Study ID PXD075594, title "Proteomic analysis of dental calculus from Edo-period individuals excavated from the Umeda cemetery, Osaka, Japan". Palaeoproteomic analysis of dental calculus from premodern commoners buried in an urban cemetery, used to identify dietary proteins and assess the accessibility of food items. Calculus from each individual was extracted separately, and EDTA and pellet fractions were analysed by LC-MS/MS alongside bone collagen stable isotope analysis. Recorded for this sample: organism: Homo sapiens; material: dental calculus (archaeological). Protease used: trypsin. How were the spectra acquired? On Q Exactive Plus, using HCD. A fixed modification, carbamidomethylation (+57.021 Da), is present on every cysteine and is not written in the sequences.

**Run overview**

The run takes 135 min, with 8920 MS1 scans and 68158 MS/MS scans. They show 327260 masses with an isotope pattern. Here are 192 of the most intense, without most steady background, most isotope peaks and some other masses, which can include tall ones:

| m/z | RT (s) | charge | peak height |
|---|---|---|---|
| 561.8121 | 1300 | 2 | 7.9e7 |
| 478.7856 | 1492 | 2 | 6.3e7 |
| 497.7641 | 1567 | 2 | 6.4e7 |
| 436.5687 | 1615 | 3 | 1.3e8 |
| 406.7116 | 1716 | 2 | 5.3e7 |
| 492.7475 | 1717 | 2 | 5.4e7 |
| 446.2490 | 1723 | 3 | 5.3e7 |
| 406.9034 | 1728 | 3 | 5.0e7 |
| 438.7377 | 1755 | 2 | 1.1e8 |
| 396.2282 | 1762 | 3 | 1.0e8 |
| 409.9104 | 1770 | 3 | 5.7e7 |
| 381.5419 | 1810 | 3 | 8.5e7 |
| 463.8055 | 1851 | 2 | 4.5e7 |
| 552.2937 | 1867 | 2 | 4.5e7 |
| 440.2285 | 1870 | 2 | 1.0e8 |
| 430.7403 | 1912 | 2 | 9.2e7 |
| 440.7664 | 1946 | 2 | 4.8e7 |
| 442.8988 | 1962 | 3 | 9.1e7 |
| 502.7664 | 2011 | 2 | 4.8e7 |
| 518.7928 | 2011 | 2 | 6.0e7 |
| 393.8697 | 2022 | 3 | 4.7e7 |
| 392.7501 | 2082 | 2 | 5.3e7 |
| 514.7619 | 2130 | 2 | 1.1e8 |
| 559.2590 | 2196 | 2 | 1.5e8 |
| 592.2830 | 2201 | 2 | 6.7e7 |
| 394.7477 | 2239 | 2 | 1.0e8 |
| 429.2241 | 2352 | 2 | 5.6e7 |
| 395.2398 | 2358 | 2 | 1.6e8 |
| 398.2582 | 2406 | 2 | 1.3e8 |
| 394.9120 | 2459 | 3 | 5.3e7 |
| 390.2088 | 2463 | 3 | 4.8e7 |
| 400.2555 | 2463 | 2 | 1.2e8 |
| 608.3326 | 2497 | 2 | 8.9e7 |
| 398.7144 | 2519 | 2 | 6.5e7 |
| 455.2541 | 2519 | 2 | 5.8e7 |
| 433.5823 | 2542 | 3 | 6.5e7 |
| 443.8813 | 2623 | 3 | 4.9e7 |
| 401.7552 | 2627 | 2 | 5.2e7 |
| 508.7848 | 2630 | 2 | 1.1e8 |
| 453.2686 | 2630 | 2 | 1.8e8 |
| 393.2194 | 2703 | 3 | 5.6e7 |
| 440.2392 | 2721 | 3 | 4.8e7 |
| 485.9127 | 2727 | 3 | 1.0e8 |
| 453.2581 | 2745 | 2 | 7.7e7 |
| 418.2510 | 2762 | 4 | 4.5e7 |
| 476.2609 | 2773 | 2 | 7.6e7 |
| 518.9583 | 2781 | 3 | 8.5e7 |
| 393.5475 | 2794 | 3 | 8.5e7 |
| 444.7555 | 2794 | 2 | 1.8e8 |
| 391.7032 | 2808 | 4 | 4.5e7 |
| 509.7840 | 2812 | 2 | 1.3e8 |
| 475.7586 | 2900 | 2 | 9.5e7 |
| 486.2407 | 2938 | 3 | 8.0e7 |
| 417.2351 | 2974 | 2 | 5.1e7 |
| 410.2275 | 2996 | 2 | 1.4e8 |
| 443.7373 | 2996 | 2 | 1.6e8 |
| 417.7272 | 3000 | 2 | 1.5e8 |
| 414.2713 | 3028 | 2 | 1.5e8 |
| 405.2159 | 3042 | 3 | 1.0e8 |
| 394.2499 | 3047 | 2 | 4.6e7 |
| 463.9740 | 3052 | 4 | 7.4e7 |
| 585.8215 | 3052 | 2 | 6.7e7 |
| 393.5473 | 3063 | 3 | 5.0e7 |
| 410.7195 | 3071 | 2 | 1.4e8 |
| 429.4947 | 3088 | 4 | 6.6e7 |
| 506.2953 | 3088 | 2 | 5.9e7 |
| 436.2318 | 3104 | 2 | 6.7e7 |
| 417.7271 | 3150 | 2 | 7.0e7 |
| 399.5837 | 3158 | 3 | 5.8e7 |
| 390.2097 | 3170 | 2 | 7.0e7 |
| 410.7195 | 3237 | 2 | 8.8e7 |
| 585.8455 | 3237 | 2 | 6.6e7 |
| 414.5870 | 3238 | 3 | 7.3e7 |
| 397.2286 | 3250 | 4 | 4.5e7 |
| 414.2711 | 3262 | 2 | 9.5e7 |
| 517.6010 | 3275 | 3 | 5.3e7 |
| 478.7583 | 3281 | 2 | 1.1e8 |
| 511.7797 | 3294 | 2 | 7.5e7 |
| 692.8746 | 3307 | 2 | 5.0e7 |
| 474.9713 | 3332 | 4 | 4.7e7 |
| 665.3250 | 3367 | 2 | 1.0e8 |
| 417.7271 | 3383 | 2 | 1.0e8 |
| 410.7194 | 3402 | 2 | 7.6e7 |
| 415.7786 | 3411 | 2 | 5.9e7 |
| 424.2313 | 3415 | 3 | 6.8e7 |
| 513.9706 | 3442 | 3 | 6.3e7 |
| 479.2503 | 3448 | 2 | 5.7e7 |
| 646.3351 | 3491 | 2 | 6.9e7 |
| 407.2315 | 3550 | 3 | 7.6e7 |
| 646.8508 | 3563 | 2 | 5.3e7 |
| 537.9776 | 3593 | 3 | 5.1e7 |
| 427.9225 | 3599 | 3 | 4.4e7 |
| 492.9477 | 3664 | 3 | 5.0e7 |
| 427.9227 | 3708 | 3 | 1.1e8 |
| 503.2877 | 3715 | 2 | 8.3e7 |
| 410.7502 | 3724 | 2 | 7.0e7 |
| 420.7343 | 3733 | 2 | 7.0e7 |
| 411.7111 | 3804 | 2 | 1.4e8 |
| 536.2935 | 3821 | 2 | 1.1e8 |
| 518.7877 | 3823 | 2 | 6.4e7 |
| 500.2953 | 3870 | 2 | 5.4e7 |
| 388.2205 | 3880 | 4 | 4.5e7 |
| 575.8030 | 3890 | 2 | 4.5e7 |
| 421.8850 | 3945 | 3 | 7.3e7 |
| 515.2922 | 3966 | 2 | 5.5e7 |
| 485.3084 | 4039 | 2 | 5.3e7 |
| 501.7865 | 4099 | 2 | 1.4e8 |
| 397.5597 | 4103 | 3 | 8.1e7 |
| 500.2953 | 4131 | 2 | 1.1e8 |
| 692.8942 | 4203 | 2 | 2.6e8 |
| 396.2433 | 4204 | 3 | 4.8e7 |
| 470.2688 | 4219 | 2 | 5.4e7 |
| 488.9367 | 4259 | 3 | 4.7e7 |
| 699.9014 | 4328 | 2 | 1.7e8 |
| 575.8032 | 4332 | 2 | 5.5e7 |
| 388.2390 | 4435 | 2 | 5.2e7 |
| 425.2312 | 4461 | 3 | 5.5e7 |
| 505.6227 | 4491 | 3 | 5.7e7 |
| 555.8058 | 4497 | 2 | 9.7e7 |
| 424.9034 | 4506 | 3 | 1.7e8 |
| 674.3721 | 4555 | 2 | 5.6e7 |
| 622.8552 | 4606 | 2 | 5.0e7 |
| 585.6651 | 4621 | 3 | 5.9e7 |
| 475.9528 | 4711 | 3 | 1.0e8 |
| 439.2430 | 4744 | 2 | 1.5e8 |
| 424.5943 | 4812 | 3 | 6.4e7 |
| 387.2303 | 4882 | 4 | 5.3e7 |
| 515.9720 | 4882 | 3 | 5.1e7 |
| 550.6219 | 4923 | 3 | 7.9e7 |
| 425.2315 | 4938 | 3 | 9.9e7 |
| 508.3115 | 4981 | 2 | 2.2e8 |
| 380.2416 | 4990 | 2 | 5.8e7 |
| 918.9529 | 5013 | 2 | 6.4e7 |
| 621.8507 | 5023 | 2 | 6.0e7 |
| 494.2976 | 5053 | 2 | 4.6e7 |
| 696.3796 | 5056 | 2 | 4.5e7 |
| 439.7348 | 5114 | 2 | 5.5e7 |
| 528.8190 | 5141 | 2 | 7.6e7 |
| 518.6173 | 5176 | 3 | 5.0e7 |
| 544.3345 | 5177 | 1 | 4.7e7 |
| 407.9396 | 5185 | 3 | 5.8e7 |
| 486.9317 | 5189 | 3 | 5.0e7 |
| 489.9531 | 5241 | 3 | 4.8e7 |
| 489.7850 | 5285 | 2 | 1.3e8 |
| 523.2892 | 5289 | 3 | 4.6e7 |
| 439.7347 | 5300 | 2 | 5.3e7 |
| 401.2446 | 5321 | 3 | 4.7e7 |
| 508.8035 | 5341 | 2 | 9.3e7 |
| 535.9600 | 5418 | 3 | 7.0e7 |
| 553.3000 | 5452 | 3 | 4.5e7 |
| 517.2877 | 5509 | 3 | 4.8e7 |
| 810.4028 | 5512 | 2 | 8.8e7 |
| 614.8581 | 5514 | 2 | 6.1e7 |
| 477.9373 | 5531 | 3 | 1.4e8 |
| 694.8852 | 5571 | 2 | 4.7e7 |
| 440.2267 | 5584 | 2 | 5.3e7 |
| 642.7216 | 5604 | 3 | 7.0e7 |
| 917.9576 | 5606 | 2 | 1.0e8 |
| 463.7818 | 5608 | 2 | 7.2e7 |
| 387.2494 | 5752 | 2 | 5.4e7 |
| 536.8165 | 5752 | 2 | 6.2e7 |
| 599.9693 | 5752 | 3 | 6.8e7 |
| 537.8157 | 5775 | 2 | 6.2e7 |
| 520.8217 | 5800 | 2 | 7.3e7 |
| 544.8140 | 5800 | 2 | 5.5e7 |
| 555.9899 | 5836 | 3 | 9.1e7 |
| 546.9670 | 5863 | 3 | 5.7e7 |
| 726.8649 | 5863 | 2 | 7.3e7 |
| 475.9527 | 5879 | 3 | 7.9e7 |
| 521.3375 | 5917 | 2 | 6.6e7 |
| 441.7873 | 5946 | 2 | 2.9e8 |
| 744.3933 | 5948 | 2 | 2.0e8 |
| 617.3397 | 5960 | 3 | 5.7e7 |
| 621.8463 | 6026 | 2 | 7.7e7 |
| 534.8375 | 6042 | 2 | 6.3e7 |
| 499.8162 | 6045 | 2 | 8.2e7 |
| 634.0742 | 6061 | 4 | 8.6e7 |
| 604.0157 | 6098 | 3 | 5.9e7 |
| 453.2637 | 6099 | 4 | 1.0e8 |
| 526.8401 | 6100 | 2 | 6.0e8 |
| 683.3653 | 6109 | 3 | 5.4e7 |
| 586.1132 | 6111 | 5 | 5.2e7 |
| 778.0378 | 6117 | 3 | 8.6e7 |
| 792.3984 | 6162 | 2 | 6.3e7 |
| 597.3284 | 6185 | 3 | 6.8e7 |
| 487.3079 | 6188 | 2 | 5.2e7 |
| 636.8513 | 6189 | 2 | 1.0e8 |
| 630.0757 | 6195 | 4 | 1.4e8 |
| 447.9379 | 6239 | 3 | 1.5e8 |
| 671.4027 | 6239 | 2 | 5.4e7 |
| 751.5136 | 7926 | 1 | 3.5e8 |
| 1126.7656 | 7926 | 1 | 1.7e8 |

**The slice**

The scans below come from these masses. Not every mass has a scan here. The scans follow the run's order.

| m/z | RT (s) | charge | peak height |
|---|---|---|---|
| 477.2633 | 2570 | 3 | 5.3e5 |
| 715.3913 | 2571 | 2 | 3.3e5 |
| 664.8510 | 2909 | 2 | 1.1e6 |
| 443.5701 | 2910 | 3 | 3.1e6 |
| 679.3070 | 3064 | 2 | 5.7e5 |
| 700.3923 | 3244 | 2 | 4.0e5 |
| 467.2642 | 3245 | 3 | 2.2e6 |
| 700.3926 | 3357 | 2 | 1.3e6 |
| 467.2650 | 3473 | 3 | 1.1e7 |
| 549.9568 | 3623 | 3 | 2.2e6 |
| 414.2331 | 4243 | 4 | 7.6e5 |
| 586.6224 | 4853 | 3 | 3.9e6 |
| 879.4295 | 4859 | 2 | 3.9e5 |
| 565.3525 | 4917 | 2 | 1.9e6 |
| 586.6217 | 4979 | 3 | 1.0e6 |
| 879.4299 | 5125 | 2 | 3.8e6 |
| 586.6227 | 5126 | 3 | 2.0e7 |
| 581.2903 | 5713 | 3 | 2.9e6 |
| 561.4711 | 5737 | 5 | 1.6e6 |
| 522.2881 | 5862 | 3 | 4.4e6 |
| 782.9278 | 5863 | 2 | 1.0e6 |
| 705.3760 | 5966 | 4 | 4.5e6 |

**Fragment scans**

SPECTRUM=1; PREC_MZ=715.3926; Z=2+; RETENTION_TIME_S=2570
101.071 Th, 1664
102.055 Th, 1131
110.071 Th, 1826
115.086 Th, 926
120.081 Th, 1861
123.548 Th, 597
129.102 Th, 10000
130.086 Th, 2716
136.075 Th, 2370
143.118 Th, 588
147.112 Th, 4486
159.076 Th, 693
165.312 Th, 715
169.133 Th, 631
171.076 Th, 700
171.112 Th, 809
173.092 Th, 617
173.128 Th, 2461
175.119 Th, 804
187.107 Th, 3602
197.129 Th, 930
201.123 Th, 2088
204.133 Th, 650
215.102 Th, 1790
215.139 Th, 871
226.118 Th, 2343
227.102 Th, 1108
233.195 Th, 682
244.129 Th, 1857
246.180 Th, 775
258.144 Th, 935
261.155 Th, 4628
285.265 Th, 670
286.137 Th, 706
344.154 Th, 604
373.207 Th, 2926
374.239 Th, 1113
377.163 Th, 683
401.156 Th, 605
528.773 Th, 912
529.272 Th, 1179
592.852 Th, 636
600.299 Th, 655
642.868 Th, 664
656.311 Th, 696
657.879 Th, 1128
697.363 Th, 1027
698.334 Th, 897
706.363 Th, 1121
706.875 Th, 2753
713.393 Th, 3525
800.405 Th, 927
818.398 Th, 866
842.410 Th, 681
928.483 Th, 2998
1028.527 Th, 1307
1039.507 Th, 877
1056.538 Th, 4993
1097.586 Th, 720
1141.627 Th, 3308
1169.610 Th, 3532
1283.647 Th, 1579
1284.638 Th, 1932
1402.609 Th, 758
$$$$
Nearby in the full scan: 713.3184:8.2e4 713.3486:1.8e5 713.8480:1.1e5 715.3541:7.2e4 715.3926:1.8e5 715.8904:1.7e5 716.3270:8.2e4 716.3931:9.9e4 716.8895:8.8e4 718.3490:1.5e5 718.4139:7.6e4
First choice: DVASRAISQQINK (prob. 99%)
Peak labels: 147.112 is y1; 261.155 is y2; 374.239 is y3; 657.879 is y12 2+; 215.102 is b2; 286.137 is b3; 529.272 is b5; 713.393 is b7; 928.483 is b9; 1056.538 is b10; 528.773 is b10 2+; 129.102 is y1-H2O; 130.086 is y1-NH3; 244.129 is y2-NH3; 1039.507 is b10-NH3; 187.107 is a2; 258.144 is a3; 706.875 is p-NH3 2+; 143.118 is int. VA-CO; 159.076 is int. AS; 171.112 is int. VA; 173.128 is int. IS-CO; 201.123 is int. IS; 344.154 is int. SQQ; 101.071 is immonium Q

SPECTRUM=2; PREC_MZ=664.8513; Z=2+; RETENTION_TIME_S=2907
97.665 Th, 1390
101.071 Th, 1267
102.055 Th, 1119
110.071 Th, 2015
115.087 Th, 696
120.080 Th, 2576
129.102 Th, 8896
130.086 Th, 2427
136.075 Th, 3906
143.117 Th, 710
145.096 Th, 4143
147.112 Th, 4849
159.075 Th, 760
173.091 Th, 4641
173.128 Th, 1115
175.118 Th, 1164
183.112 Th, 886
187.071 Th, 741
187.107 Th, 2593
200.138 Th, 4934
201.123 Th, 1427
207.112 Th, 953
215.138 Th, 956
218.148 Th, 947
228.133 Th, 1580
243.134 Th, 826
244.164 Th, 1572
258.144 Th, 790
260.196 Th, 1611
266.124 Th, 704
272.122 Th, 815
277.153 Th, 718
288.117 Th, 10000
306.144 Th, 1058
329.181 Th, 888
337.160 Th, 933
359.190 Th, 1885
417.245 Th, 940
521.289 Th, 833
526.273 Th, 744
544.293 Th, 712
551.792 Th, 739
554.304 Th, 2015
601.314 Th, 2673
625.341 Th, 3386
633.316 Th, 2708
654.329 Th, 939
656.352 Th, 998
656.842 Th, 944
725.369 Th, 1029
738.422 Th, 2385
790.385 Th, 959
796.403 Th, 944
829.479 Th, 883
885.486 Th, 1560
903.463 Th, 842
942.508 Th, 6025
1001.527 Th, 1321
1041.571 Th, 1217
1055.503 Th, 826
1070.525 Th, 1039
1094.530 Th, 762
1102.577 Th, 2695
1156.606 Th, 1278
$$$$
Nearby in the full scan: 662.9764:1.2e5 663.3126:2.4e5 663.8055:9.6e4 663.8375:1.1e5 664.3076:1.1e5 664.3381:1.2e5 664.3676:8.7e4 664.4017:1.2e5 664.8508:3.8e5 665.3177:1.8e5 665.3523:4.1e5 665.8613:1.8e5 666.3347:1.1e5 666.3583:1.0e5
First choice: TADVGFIAHQAAK (prob. 99%)
Peak labels: 147.112 is y1; 218.148 is y2; 417.245 is y4; 554.304 is y5; 625.341 is y6; 738.422 is y7; 885.486 is y8; 942.508 is y9; 1041.571 is y10; 521.289 is y10 2+; 1156.606 is y11; 173.091 is b2; 288.117 is b3; 129.102 is y1-H2O; 130.086 is y1-NH3; 200.138 is y2-H2O; 201.123 is y2-NH3; 1094.530 is b11-NH3; 145.096 is a2; 159.075 is int. AD-CO; 187.071 is int. AD; 266.124 is int. HQ; 272.122 is int. DVG; 337.160 is int. AHQ; 101.071 is immonium Q; 110.071 is immonium H; 120.080 is immonium F

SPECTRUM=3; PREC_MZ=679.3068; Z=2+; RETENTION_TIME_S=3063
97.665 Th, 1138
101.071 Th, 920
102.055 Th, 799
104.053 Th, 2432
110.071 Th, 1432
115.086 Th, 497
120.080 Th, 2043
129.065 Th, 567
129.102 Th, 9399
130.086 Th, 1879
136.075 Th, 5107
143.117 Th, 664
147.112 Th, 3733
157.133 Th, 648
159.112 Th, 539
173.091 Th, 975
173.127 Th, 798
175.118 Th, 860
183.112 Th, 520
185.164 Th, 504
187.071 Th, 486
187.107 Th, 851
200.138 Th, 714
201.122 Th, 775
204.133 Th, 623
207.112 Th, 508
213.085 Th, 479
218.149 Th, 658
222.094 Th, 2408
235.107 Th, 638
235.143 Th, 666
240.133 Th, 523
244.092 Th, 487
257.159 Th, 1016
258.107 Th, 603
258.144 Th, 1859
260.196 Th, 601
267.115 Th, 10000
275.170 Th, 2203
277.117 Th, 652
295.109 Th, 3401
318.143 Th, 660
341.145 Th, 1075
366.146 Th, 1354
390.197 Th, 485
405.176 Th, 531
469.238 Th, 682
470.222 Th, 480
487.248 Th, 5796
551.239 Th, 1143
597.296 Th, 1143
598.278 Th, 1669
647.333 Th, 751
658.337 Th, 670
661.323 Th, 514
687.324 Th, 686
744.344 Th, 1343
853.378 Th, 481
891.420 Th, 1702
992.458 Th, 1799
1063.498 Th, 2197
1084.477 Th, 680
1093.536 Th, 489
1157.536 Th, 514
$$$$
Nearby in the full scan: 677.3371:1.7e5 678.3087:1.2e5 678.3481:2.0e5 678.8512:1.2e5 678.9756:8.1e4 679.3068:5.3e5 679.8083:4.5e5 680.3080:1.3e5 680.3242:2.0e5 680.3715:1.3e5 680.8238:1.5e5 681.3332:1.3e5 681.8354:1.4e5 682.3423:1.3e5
First choice: MYATFEQPDQK (prob. 99%)
Peak labels: 147.112 is y1; 275.170 is y2; 390.197 is y3; 487.248 is y4; 744.344 is y6; 891.420 is y7; 992.458 is y8; 1063.498 is y9; 295.109 is b2; 366.146 is b3; 129.102 is y1-H2O; 130.086 is y1-NH3; 257.159 is y2-H2O; 258.144 is y2-NH3; 469.238 is y4-H2O; 470.222 is y4-NH3; 597.296 is y5-H2O; 598.278 is y5-NH3; 267.115 is a2; 173.091 is int. AT; 207.112 is int. YA-CO; 213.085 is int. PD; 235.107 is int. YA; 244.092 is int. DQ; 258.107 is int. EQ; 277.117 is int. FE; 341.145 is int. QPD; 405.176 is int. FEQ; 101.071 is immonium Q; 102.055 is immonium E; 104.053 is immonium M; 120.080 is immonium F; 136.075 is immonium Y

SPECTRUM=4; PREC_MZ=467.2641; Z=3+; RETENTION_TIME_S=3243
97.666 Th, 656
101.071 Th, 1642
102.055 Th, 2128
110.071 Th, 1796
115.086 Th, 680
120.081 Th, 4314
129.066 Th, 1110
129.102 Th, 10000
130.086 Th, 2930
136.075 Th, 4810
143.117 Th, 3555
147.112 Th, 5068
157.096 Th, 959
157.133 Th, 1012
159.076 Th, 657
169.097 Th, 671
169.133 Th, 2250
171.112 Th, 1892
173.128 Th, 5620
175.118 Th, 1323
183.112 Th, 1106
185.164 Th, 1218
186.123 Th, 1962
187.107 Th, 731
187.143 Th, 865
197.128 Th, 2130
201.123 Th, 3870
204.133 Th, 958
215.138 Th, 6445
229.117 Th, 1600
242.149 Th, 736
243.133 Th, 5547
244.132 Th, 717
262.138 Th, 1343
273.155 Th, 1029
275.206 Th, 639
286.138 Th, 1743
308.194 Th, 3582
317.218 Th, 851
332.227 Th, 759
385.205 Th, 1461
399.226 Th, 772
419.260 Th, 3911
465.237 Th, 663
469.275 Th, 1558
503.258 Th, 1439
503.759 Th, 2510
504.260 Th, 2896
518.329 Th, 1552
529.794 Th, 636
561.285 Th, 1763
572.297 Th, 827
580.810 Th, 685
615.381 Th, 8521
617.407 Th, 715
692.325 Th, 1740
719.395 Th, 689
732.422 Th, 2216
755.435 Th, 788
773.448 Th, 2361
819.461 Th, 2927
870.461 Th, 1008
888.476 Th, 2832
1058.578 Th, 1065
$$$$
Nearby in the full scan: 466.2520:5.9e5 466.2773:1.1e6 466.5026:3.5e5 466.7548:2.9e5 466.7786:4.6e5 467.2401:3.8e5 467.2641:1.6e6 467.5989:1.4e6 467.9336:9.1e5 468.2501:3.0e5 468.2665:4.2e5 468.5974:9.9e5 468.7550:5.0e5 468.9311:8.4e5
First choice: IEVGLDGTPVSGKK (prob. 99%)
Peak labels: 147.112 is y1; 275.206 is y2; 332.227 is y3; 419.260 is y4; 518.329 is y5; 615.381 is y6; 308.194 is y6 2+; 773.448 is y8; 888.476 is y9; 1058.578 is y11; 529.794 is y11 2+; 243.133 is b2; 399.226 is b4; 129.102 is y1-H2O; 130.086 is y1-NH3; 755.435 is y8-H2O; 870.461 is y9-H2O; 215.138 is a2; 273.155 is int. SGK; 286.138 is int. EVG; 385.205 is int. VGLD; 469.275 is int. PVSGK; 102.055 is immonium E

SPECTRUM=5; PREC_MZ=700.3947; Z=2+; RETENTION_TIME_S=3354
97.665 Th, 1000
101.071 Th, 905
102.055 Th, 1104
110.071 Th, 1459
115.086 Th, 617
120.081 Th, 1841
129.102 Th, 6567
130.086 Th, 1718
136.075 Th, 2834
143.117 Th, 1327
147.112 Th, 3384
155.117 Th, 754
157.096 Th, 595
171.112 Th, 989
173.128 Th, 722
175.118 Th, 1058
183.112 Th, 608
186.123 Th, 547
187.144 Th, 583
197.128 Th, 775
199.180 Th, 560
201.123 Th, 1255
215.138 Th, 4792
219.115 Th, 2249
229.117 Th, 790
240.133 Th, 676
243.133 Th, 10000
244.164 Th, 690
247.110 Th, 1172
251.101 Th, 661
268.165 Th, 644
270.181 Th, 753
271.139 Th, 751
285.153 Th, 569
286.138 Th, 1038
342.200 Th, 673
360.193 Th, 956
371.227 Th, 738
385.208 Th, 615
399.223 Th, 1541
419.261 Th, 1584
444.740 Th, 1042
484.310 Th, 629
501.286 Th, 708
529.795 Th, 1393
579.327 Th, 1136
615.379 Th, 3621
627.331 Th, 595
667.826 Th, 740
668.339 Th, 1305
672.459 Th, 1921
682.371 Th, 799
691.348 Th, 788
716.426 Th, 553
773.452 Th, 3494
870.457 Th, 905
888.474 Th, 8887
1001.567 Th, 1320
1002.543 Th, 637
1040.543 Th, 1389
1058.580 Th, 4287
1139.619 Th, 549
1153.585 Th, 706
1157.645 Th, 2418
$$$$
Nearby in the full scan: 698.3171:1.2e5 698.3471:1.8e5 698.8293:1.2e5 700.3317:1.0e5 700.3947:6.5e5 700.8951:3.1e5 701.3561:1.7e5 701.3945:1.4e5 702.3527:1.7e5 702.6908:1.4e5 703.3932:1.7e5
The same neutral mass as scan 4, in a different charge state, but 2 min later. Recurring here: that scan's b4, y1, y4, y6, y8, y9, y11 and y11 2+.
First choice: IEVGLDGTPVSGKK (prob. 99%)
Peak labels: 147.112 is y1; 419.261 is y4; 615.379 is y6; 716.426 is y7; 773.452 is y8; 888.474 is y9; 444.740 is y9 2+; 1001.567 is y10; 501.286 is y10 2+; 1058.580 is y11; 529.795 is y11 2+; 1157.645 is y12; 579.327 is y12 2+; 243.133 is b2; 342.200 is b3; 399.223 is b4; 627.331 is b6; 129.102 is y1-H2O; 130.086 is y1-NH3; 870.457 is y9-H2O; 215.138 is a2; 371.227 is a4; 143.117 is int. GL-CO; 157.096 is int. VG; 171.112 is int. GL; 186.123 is int. GK; 197.128 is int. PV; 201.123 is int. EV-CO; 229.117 is int. EV; 270.181 is int. VGL; 286.138 is int. EVG; 385.208 is int. VGLD; 102.055 is immonium E

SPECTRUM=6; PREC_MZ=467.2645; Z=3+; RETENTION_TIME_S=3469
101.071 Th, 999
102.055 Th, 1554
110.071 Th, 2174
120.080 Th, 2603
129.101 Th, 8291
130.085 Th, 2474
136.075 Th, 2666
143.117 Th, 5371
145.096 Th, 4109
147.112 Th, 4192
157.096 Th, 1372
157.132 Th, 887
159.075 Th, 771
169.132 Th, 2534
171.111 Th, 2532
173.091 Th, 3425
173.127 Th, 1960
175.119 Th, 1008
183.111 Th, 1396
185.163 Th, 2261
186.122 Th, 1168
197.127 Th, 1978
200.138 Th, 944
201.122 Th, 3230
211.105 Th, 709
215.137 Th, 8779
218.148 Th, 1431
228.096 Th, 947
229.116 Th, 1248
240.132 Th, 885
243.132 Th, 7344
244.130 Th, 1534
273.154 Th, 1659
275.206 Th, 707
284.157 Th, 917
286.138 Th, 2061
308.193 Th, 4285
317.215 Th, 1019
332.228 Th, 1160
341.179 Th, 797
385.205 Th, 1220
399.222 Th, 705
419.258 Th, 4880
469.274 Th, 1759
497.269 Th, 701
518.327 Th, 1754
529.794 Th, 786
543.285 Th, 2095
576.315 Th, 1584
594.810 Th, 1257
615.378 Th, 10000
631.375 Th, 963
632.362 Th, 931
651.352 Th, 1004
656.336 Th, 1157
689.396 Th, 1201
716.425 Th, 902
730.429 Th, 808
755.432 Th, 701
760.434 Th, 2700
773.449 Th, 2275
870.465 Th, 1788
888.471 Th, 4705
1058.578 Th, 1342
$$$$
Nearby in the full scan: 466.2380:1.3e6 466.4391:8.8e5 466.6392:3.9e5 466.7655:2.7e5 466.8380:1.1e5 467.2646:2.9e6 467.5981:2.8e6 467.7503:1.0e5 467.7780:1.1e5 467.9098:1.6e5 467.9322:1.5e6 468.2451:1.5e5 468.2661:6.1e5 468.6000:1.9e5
Same precursor as scan 4, but 4 min later. The peaks in common include scan 4's y4, y5, y6, y6 2+, y8, y9, y11 and y11 2+.
First choice: IEVGLDGTPVSGKK (prob. 99%)
Peak labels: 147.112 is y1; 275.206 is y2; 332.228 is y3; 419.258 is y4; 518.327 is y5; 615.378 is y6; 308.193 is y6 2+; 716.425 is y7; 773.449 is y8; 888.471 is y9; 1058.578 is y11; 529.794 is y11 2+; 243.132 is b2; 399.222 is b4; 129.101 is y1-H2O; 130.085 is y1-NH3; 755.432 is y8-H2O; 870.465 is y9-H2O; 215.137 is a2; 143.117 is int. GL-CO; 157.096 is int. VG; 159.075 is int. GT; 169.132 is int. PV-CO; 171.111 is int. GL; 186.122 is int. GK; 197.127 is int. PV; 201.122 is int. EV-CO; 211.105 is int. EV-H2O; 229.116 is int. EV; 273.154 is int. SGK; 284.157 is int. PVS; 286.138 is int. EVG; 341.179 is int. PVSG; 385.205 is int. VGLD; 469.274 is int. PVSGK; 102.055 is immonium E

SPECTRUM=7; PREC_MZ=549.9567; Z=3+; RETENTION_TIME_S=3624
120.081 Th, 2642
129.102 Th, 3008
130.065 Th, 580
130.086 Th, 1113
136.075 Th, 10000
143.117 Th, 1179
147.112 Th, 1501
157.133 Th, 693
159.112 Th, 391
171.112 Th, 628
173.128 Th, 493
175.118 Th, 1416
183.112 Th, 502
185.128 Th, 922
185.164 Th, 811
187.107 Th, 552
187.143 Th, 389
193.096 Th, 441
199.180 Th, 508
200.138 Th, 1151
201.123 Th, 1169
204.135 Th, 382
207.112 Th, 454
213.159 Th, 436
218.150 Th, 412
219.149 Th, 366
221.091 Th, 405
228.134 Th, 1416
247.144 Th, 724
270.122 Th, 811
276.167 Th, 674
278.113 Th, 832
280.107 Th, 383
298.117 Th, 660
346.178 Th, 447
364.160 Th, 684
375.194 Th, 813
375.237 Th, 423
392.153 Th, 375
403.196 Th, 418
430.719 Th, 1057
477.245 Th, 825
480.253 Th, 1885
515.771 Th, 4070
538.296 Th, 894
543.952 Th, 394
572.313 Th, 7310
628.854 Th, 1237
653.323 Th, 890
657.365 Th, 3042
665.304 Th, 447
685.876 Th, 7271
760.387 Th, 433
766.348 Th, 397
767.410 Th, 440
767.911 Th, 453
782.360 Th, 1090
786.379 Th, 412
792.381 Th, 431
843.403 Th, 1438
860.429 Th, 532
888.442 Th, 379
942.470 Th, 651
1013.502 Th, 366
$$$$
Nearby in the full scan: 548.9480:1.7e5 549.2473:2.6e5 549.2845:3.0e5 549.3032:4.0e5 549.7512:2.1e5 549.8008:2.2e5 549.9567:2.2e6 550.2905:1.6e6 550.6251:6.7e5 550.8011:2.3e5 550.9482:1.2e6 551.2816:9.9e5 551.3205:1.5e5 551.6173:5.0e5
First choice: GGYGGILAVGGGSSRSPR (prob. 50%); GGYGGLLAVGGGSSRSPR (prob. 50%)
The I/L forms fit the peaks equally well.
Peak labels for the first candidate: 175.118 is y1; 860.429 is y9; 430.719 is y9 2+; 480.253 is y10 2+; 515.771 is y11 2+; 572.313 is y12 2+; 628.854 is y13 2+; 657.365 is y14 2+; 685.876 is y15 2+; 767.410 is y16 2+; 278.113 is b3; 392.153 is b5; 786.379 is y8-NH3; 843.403 is y9-NH3; 942.470 is y10-NH3; 1013.502 is y11-NH3; 364.160 is a5; 543.952 is p-H2O 3+; 143.117 is int. GI-CO; 157.133 is int. LA-CO; 171.112 is int. GI; 185.128 is int. LA; 193.096 is int. GY-CO; 221.091 is int. GY; 228.134 is int. GGI; 136.075 is immonium Y; 767.911 is y16 2+ iso1

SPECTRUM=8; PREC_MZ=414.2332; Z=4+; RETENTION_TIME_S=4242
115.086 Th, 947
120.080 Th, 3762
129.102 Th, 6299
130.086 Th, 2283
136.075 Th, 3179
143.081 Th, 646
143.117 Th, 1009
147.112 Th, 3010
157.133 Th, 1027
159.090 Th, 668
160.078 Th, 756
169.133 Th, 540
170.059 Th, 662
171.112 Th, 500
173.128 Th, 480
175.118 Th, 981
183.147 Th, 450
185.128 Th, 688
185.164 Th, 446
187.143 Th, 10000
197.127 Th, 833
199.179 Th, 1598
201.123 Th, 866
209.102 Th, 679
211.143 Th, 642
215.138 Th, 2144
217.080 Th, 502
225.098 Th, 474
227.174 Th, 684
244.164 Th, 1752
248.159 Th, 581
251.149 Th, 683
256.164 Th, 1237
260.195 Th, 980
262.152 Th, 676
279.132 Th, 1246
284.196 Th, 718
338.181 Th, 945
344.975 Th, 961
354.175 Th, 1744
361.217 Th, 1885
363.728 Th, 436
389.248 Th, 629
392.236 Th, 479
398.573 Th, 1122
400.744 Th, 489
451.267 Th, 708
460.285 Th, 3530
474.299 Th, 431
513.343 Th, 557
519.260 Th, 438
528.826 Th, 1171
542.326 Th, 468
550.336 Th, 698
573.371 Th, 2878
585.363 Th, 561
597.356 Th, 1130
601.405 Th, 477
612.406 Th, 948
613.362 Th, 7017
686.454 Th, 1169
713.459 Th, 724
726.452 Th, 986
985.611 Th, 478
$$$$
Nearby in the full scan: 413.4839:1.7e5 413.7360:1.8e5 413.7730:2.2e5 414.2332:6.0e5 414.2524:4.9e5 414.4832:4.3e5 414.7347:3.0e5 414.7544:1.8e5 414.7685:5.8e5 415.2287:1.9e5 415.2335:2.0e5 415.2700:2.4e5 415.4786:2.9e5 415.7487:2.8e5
First choice: MTDIHAAIGRVQLTK (prob. 90%)
Peak labels: 147.112 is y1; 248.159 is y2; 985.611 is y9; 528.826 is y10 2+; 597.356 is y11 2+; 398.573 is y11 3+; 129.102 is y1-H2O; 130.086 is y1-NH3; 726.452 is y6-H2O

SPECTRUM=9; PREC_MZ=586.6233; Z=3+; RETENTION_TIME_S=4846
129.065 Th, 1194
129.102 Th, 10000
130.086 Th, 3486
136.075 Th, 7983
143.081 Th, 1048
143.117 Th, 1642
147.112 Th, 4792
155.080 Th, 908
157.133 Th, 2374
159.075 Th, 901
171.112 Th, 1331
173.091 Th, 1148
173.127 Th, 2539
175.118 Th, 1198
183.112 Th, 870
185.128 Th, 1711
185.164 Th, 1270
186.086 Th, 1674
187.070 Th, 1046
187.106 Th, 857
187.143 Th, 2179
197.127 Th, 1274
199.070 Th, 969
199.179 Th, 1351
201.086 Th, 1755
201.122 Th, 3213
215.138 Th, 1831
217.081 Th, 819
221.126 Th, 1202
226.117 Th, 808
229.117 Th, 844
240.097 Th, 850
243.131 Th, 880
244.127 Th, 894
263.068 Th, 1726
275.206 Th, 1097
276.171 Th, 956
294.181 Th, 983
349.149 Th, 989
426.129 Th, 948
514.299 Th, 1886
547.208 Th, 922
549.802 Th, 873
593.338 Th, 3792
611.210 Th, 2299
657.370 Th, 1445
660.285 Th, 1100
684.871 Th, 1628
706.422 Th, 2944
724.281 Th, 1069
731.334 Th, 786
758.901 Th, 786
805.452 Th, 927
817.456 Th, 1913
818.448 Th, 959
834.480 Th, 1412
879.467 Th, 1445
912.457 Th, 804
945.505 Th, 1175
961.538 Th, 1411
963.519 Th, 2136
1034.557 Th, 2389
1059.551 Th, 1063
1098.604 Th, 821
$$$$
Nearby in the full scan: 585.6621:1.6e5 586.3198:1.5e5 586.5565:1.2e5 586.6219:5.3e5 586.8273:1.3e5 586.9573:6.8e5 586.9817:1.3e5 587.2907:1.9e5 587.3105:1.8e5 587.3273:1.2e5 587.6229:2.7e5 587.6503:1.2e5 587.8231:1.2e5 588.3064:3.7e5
First choice: M[Oxidation]DYGQIAEQLGNFKK (prob. 99%)
Peak labels: 147.112 is y1; 275.206 is y2; 593.338 is y5; 706.422 is y6; 834.480 is y7; 963.519 is y8; 1034.557 is y9; 263.068 is b2; 426.129 is b3; 611.210 is b5; 129.102 is y1-H2O; 130.086 is y1-NH3; 817.456 is y7-NH3; 945.505 is y8-H2O; 199.070 is b2-CH4SO; 547.208 is b5-CH4SO; 731.334 is b7-CH4SO; 349.149 is int. YGQ; 136.075 is immonium Y

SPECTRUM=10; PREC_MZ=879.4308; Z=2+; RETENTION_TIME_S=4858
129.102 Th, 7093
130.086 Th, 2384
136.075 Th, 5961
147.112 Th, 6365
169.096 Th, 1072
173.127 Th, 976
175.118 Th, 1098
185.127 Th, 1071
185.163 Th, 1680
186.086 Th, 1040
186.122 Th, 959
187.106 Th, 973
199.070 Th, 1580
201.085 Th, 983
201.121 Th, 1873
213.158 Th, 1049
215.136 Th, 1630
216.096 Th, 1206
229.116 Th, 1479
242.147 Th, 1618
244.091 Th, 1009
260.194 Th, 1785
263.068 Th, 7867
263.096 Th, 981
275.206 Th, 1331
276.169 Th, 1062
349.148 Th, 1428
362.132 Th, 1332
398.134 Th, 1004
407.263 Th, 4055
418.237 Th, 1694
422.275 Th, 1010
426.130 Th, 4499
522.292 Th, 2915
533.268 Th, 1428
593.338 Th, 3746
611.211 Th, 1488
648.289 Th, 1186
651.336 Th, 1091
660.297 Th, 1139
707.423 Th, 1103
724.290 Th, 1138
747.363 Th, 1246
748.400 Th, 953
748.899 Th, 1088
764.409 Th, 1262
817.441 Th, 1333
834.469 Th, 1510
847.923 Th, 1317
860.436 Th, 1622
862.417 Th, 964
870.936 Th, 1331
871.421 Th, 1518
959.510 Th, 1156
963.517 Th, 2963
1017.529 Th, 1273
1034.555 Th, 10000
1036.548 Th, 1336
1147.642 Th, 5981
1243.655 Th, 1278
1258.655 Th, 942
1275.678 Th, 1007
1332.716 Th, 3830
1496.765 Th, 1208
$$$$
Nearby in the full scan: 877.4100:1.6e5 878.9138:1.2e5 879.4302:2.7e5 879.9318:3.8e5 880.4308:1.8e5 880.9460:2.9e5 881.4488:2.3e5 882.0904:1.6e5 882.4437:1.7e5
The same neutral mass as scan 9, in a different charge state and at about the same time. Recurring here: that scan's b3, b5, y1, y2, y5, y7, y8 and y9.
First choice: M[Oxidation]DYGQIAEQLGNFKK (prob. 99%)
Peak labels: 147.112 is y1; 275.206 is y2; 422.275 is y3; 593.338 is y5; 834.469 is y7; 963.517 is y8; 1034.555 is y9; 1147.642 is y10; 1332.716 is y12; 748.400 is y13 2+; 263.068 is b2; 426.130 is b3; 611.211 is b5; 724.290 is b6; 129.102 is y1-H2O; 130.086 is y1-NH3; 1017.529 is y9-NH3; 199.070 is b2-CH4SO; 362.132 is b3-CH4SO; 660.297 is b6-CH4SO; 398.134 is a3; 185.127 is int. IA; 186.086 is int. GQ; 201.085 is int. AE; 242.147 is int. QI; 276.169 is int. FK; 349.148 is int. YGQ; 136.075 is immonium Y; 748.899 is y13 2+ iso1

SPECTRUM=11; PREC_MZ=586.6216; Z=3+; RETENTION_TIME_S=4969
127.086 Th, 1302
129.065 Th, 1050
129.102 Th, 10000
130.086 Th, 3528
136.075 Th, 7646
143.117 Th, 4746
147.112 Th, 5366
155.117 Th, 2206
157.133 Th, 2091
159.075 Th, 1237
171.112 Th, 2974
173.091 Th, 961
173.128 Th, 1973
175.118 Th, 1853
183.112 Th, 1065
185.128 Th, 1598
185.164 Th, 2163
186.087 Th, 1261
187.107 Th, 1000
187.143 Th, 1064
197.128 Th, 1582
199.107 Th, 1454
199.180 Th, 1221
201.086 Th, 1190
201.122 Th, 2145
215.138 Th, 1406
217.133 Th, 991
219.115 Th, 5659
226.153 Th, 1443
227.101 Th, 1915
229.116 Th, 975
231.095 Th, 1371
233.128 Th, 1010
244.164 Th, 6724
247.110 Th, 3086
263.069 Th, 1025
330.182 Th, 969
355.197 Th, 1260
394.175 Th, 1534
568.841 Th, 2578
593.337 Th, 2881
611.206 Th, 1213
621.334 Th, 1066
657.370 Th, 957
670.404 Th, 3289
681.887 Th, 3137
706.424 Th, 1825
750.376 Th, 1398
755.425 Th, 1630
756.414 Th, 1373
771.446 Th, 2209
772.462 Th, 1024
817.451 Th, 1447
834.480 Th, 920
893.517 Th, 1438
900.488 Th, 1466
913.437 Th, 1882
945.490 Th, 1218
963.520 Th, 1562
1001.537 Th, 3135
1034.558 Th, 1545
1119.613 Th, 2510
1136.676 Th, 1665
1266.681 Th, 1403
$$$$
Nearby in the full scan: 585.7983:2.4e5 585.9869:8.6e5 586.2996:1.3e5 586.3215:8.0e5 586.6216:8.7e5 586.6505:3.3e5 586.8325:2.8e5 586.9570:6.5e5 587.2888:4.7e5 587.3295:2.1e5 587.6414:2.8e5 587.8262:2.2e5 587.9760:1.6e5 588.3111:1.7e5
The same neutral mass as scan 10, in a different charge state, but 2 min later. Shared peaks include scan 10's b2, b5, y1, y5, y7, y8 and y9.
First choice: M[Oxidation]DYGQIAEQLGNFKK (prob. 99%)
Peak labels: 147.112 is y1; 593.337 is y5; 706.424 is y6; 834.480 is y7; 963.520 is y8; 1034.558 is y9; 263.069 is b2; 611.206 is b5; 129.102 is y1-H2O; 130.086 is y1-NH3; 817.451 is y7-NH3; 136.075 is immonium Y

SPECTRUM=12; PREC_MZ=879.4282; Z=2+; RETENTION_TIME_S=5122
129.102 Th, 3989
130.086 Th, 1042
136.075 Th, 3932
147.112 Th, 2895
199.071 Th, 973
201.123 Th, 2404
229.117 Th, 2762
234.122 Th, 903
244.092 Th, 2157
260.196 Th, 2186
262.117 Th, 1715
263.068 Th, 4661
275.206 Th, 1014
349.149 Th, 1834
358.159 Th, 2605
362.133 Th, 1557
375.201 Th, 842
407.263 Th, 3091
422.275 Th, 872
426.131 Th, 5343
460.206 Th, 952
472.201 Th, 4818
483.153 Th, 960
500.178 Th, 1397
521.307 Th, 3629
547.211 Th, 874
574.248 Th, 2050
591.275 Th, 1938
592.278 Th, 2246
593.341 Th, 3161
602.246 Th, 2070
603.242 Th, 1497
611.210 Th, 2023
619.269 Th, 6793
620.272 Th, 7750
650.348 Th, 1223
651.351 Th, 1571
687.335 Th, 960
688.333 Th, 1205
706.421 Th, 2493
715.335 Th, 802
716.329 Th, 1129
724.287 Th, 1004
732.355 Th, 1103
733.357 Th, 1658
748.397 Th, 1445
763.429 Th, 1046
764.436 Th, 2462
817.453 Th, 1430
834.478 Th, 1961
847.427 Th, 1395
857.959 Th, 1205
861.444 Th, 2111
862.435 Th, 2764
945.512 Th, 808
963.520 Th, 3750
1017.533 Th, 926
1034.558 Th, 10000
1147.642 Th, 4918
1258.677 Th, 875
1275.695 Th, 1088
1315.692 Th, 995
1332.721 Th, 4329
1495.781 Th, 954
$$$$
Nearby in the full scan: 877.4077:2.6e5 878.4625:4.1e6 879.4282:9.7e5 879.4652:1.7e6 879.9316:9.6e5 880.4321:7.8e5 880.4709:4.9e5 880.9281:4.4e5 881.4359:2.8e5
Same neutral mass as scan 11, in a different charge state, but 3 min later. The peaks in common include scan 11's b2, b5, y1, y5, y6, y7, y8 and y9.
First choice: M[Oxidation]DYGQIAEQLGNFKK (prob. 99%)
Peak labels: 147.112 is y1; 275.206 is y2; 422.275 is y3; 593.341 is y5; 706.421 is y6; 834.478 is y7; 963.520 is y8; 1034.558 is y9; 1147.642 is y10; 1275.695 is y11; 1332.721 is y12; 1495.781 is y13; 748.397 is y13 2+; 263.068 is b2; 426.131 is b3; 483.153 is b4; 611.210 is b5; 724.287 is b6; 129.102 is y1-H2O; 130.086 is y1-NH3; 817.453 is y7-NH3; 945.512 is y8-H2O; 1017.533 is y9-NH3; 1258.677 is y11-NH3; 1315.692 is y12-NH3; 199.071 is b2-CH4SO; 362.133 is b3-CH4SO; 547.211 is b5-CH4SO; 847.427 is p-CH4SO 2+; 234.122 is int. NF-CO; 262.117 is int. NF; 349.149 is int. YGQ; 136.075 is immonium Y

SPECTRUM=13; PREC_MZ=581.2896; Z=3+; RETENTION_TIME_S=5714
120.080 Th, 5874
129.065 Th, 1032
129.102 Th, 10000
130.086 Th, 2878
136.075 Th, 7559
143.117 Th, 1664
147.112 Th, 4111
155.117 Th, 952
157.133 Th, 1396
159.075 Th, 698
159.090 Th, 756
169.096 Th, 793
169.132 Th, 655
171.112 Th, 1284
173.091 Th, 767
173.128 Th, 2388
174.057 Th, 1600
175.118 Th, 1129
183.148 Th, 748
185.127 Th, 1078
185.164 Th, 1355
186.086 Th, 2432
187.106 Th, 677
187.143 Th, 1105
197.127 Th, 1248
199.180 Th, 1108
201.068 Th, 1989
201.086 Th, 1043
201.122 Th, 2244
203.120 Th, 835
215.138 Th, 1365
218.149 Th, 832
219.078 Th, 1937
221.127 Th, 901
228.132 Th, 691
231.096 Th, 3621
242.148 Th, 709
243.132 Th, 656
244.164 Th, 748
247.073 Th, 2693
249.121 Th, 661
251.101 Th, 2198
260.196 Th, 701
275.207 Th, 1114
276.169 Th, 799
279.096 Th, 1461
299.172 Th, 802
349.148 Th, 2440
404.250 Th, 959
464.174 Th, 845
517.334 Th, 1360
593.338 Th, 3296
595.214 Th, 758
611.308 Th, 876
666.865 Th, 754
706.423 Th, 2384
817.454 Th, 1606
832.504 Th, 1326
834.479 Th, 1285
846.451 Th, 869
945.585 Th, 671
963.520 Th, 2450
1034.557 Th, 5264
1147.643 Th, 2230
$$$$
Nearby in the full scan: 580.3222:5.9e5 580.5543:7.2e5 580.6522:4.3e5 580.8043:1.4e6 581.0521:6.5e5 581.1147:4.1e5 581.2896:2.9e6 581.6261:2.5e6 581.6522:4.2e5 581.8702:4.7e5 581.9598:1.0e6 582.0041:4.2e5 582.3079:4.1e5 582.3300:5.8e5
Compared with scan 12, this peptide measures about 15.99 Da lighter. Recurring here: that scan's y1, y2, y5, y6, y7, y8, y9 and y10. Shifted by that mass: that scan's b2 to 247.073, b5 to 595.214.
First choice: MDYGQIAEQLGNFKK (prob. 99%)
Peak labels: 147.112 is y1; 275.207 is y2; 593.338 is y5; 706.423 is y6; 834.479 is y7; 963.520 is y8; 1034.557 is y9; 1147.643 is y10; 666.865 is y12 2+; 247.073 is b2; 595.214 is b5; 129.102 is y1-H2O; 130.086 is y1-NH3; 817.454 is y7-NH3; 219.078 is a2; 143.117 is int. LG-CO; 157.133 is int. IA-CO; 171.112 is int. LG; 173.091 is int. AE-CO; 185.127 is int. IA; 186.086 is int. GQ; 201.086 is int. AE; 242.148 is int. QI; 251.101 is int. DY-CO; 276.169 is int. FK; 279.096 is int. DY; 299.172 is int. GQI; 349.148 is int. YGQ; 464.174 is int. DYGQ; 120.080 is immonium F; 136.075 is immonium Y

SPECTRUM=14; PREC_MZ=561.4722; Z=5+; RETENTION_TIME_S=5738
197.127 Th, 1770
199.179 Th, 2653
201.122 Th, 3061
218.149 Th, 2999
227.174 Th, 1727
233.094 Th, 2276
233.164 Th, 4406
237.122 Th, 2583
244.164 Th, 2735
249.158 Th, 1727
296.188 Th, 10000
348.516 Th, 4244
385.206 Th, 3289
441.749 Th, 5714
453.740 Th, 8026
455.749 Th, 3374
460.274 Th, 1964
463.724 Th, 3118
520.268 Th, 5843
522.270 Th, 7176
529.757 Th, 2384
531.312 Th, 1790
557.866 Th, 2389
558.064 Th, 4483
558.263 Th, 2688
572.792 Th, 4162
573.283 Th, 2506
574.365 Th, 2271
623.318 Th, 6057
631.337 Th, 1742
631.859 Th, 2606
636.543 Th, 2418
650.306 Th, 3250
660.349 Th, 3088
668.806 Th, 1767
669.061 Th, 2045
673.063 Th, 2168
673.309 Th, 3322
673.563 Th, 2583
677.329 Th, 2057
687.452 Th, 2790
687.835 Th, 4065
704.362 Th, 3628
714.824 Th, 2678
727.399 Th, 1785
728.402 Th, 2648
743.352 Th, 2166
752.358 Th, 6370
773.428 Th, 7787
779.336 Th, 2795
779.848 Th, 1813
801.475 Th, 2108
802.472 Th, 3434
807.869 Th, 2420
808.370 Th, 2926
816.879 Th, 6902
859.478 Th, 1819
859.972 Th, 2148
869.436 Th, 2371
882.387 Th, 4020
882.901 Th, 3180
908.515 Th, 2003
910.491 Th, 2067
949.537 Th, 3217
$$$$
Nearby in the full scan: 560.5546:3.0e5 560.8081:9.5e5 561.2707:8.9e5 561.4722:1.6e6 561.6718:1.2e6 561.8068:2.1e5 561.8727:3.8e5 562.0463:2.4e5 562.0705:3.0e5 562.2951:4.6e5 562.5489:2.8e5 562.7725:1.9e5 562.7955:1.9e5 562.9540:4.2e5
First choice: LFERLNHEMEEETTHAEDFIRR with an M+1 precursor (prob. 99%)
Peak labels: 296.188 is y4 2+; 453.740 is y7 2+; 522.270 is y8 2+; 348.516 is y8 3+; 572.792 is y9 2+; 623.318 is y10 2+; 687.835 is y11 2+; 752.358 is y12 2+; 816.879 is y13 2+; 882.387 is y14 2+; 773.428 is b6; 910.491 is b7; 455.749 is b7 2+; 520.268 is b8 2+; 650.306 is b10 2+; 714.824 is b11 2+; 779.336 is b12 2+; 743.352 is y12-H2O 2+; 807.869 is y13-H2O 2+; 808.370 is y13-NH3 2+; 233.164 is a2; 557.866 is p-NH3 5+; 558.064 is p-NH3 5+ iso1; 558.263 is p-NH3 5+ iso2

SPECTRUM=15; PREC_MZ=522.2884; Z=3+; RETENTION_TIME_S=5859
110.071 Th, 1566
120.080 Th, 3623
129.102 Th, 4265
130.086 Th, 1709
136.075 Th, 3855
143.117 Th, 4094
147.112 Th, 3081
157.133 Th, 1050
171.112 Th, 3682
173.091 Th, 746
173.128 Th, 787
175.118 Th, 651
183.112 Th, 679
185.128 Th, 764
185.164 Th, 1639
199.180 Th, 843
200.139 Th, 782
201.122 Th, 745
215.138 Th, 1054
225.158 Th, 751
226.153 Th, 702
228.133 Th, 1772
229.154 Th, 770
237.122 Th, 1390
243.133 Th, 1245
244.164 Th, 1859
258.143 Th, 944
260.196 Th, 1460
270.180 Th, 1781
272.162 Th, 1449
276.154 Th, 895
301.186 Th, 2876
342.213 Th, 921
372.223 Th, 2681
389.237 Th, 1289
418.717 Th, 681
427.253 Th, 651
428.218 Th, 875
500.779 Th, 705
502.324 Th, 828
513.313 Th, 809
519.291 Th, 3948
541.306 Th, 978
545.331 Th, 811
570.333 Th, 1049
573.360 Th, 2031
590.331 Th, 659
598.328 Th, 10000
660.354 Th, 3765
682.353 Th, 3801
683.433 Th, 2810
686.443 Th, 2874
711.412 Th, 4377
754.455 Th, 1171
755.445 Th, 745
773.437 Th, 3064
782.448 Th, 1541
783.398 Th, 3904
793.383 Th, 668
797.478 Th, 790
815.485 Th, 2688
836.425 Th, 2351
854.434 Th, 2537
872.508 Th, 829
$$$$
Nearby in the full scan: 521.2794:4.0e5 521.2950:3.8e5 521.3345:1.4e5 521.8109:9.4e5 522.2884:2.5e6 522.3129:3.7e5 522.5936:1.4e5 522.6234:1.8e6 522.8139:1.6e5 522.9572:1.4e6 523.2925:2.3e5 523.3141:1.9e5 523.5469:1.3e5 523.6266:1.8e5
First choice: DRVGLGLATYFAGPK (prob. 99%)
Peak labels: 147.112 is y1; 244.164 is y2; 301.186 is y3; 372.223 is y4; 519.291 is y5; 682.353 is y6; 783.398 is y7; 854.434 is y8; 541.306 is b5; 598.328 is b6; 711.412 is b7; 782.448 is b8; 129.102 is y1-H2O; 130.086 is y1-NH3; 226.153 is y2-H2O; 836.425 is y8-H2O; 418.717 is y8-H2O 2+; 513.313 is a5; 570.333 is a6; 754.455 is a8; 143.117 is int. GL-CO; 157.133 is int. LA-CO; 171.112 is int. GL; 173.091 is int. AT; 185.128 is int. LA; 228.133 is int. GLG; 270.180 is int. VGL; 120.080 is immonium F; 136.075 is immonium Y

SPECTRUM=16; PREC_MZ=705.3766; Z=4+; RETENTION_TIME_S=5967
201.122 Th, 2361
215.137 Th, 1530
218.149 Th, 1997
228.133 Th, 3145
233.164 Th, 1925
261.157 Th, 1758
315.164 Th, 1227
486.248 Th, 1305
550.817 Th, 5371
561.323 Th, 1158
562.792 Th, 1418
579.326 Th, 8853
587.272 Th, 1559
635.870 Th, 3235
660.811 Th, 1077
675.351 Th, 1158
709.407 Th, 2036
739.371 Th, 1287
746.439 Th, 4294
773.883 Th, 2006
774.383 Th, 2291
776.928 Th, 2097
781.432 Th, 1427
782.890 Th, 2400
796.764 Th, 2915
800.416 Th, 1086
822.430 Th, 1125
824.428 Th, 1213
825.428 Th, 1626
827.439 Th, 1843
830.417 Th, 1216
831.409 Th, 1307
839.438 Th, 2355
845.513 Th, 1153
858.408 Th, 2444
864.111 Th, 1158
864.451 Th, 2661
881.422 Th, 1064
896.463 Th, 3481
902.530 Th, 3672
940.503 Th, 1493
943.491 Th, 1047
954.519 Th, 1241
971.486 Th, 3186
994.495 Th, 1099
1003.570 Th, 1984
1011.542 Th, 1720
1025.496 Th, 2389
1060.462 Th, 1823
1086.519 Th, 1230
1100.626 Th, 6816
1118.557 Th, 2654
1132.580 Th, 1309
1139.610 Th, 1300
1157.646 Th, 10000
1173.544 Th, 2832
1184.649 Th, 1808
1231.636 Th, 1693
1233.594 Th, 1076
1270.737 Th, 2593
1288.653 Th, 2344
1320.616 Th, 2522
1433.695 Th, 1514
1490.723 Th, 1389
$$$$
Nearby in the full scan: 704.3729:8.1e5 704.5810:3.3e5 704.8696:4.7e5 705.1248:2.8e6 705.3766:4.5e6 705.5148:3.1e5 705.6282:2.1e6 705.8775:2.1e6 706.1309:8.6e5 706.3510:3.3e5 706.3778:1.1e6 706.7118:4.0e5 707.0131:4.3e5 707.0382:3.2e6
First choice: AGVSDPDRPTGSFLFLGPTGVGKTELAK with an M+1 precursor (prob. 90%)
Peak labels: 218.149 is y2; 561.323 is y5; 746.439 is y7; 845.513 is y8; 902.530 is y9; 1003.570 is y10; 1100.626 is y11; 550.817 is y11 2+; 1157.646 is y12; 579.326 is y12 2+; 1270.737 is y13; 635.870 is y13 2+; 709.407 is y14 2+; 796.764 is y23 3+; 864.111 is y25 3+; 228.133 is b3; 315.164 is b4; 774.383 is b15 2+; 201.122 is y2-NH3; 233.164 is int. FL-CO; 261.157 is int. FL; 864.451 is y25 3+ iso1

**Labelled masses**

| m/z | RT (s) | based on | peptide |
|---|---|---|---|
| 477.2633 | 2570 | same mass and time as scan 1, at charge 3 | DVASRAISQQINK |
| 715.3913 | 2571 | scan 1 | DVASRAISQQINK |
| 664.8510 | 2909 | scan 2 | TADVGFIAHQAAK |
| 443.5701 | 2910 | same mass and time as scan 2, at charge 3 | TADVGFIAHQAAK |
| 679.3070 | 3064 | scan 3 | MYATFEQPDQK |
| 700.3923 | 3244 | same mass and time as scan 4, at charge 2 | IEVGLDGTPVSGKK |
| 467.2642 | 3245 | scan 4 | IEVGLDGTPVSGKK |
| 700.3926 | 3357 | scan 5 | IEVGLDGTPVSGKK |
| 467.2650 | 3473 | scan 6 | IEVGLDGTPVSGKK |
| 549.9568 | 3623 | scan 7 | GGYGGILAVGGGSSRSPR (I or L uncertain) |
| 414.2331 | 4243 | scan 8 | MTDIHAAIGRVQLTK |
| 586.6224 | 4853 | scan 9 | M[Oxidation]DYGQIAEQLGNFKK |
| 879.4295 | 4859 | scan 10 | M[Oxidation]DYGQIAEQLGNFKK |
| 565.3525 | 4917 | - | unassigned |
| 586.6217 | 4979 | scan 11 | M[Oxidation]DYGQIAEQLGNFKK |
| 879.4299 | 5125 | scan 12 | M[Oxidation]DYGQIAEQLGNFKK |
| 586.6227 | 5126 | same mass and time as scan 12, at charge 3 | M[Oxidation]DYGQIAEQLGNFKK |
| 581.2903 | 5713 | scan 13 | MDYGQIAEQLGNFKK |
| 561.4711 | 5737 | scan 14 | LFERLNHEMEEETTHAEDFIRR with an M+1 precursor |
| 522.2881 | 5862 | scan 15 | DRVGLGLATYFAGPK |
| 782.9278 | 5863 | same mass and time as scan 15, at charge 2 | DRVGLGLATYFAGPK |
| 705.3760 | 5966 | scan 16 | AGVSDPDRPTGSFLFLGPTGVGKTELAK with an M+1 precursor |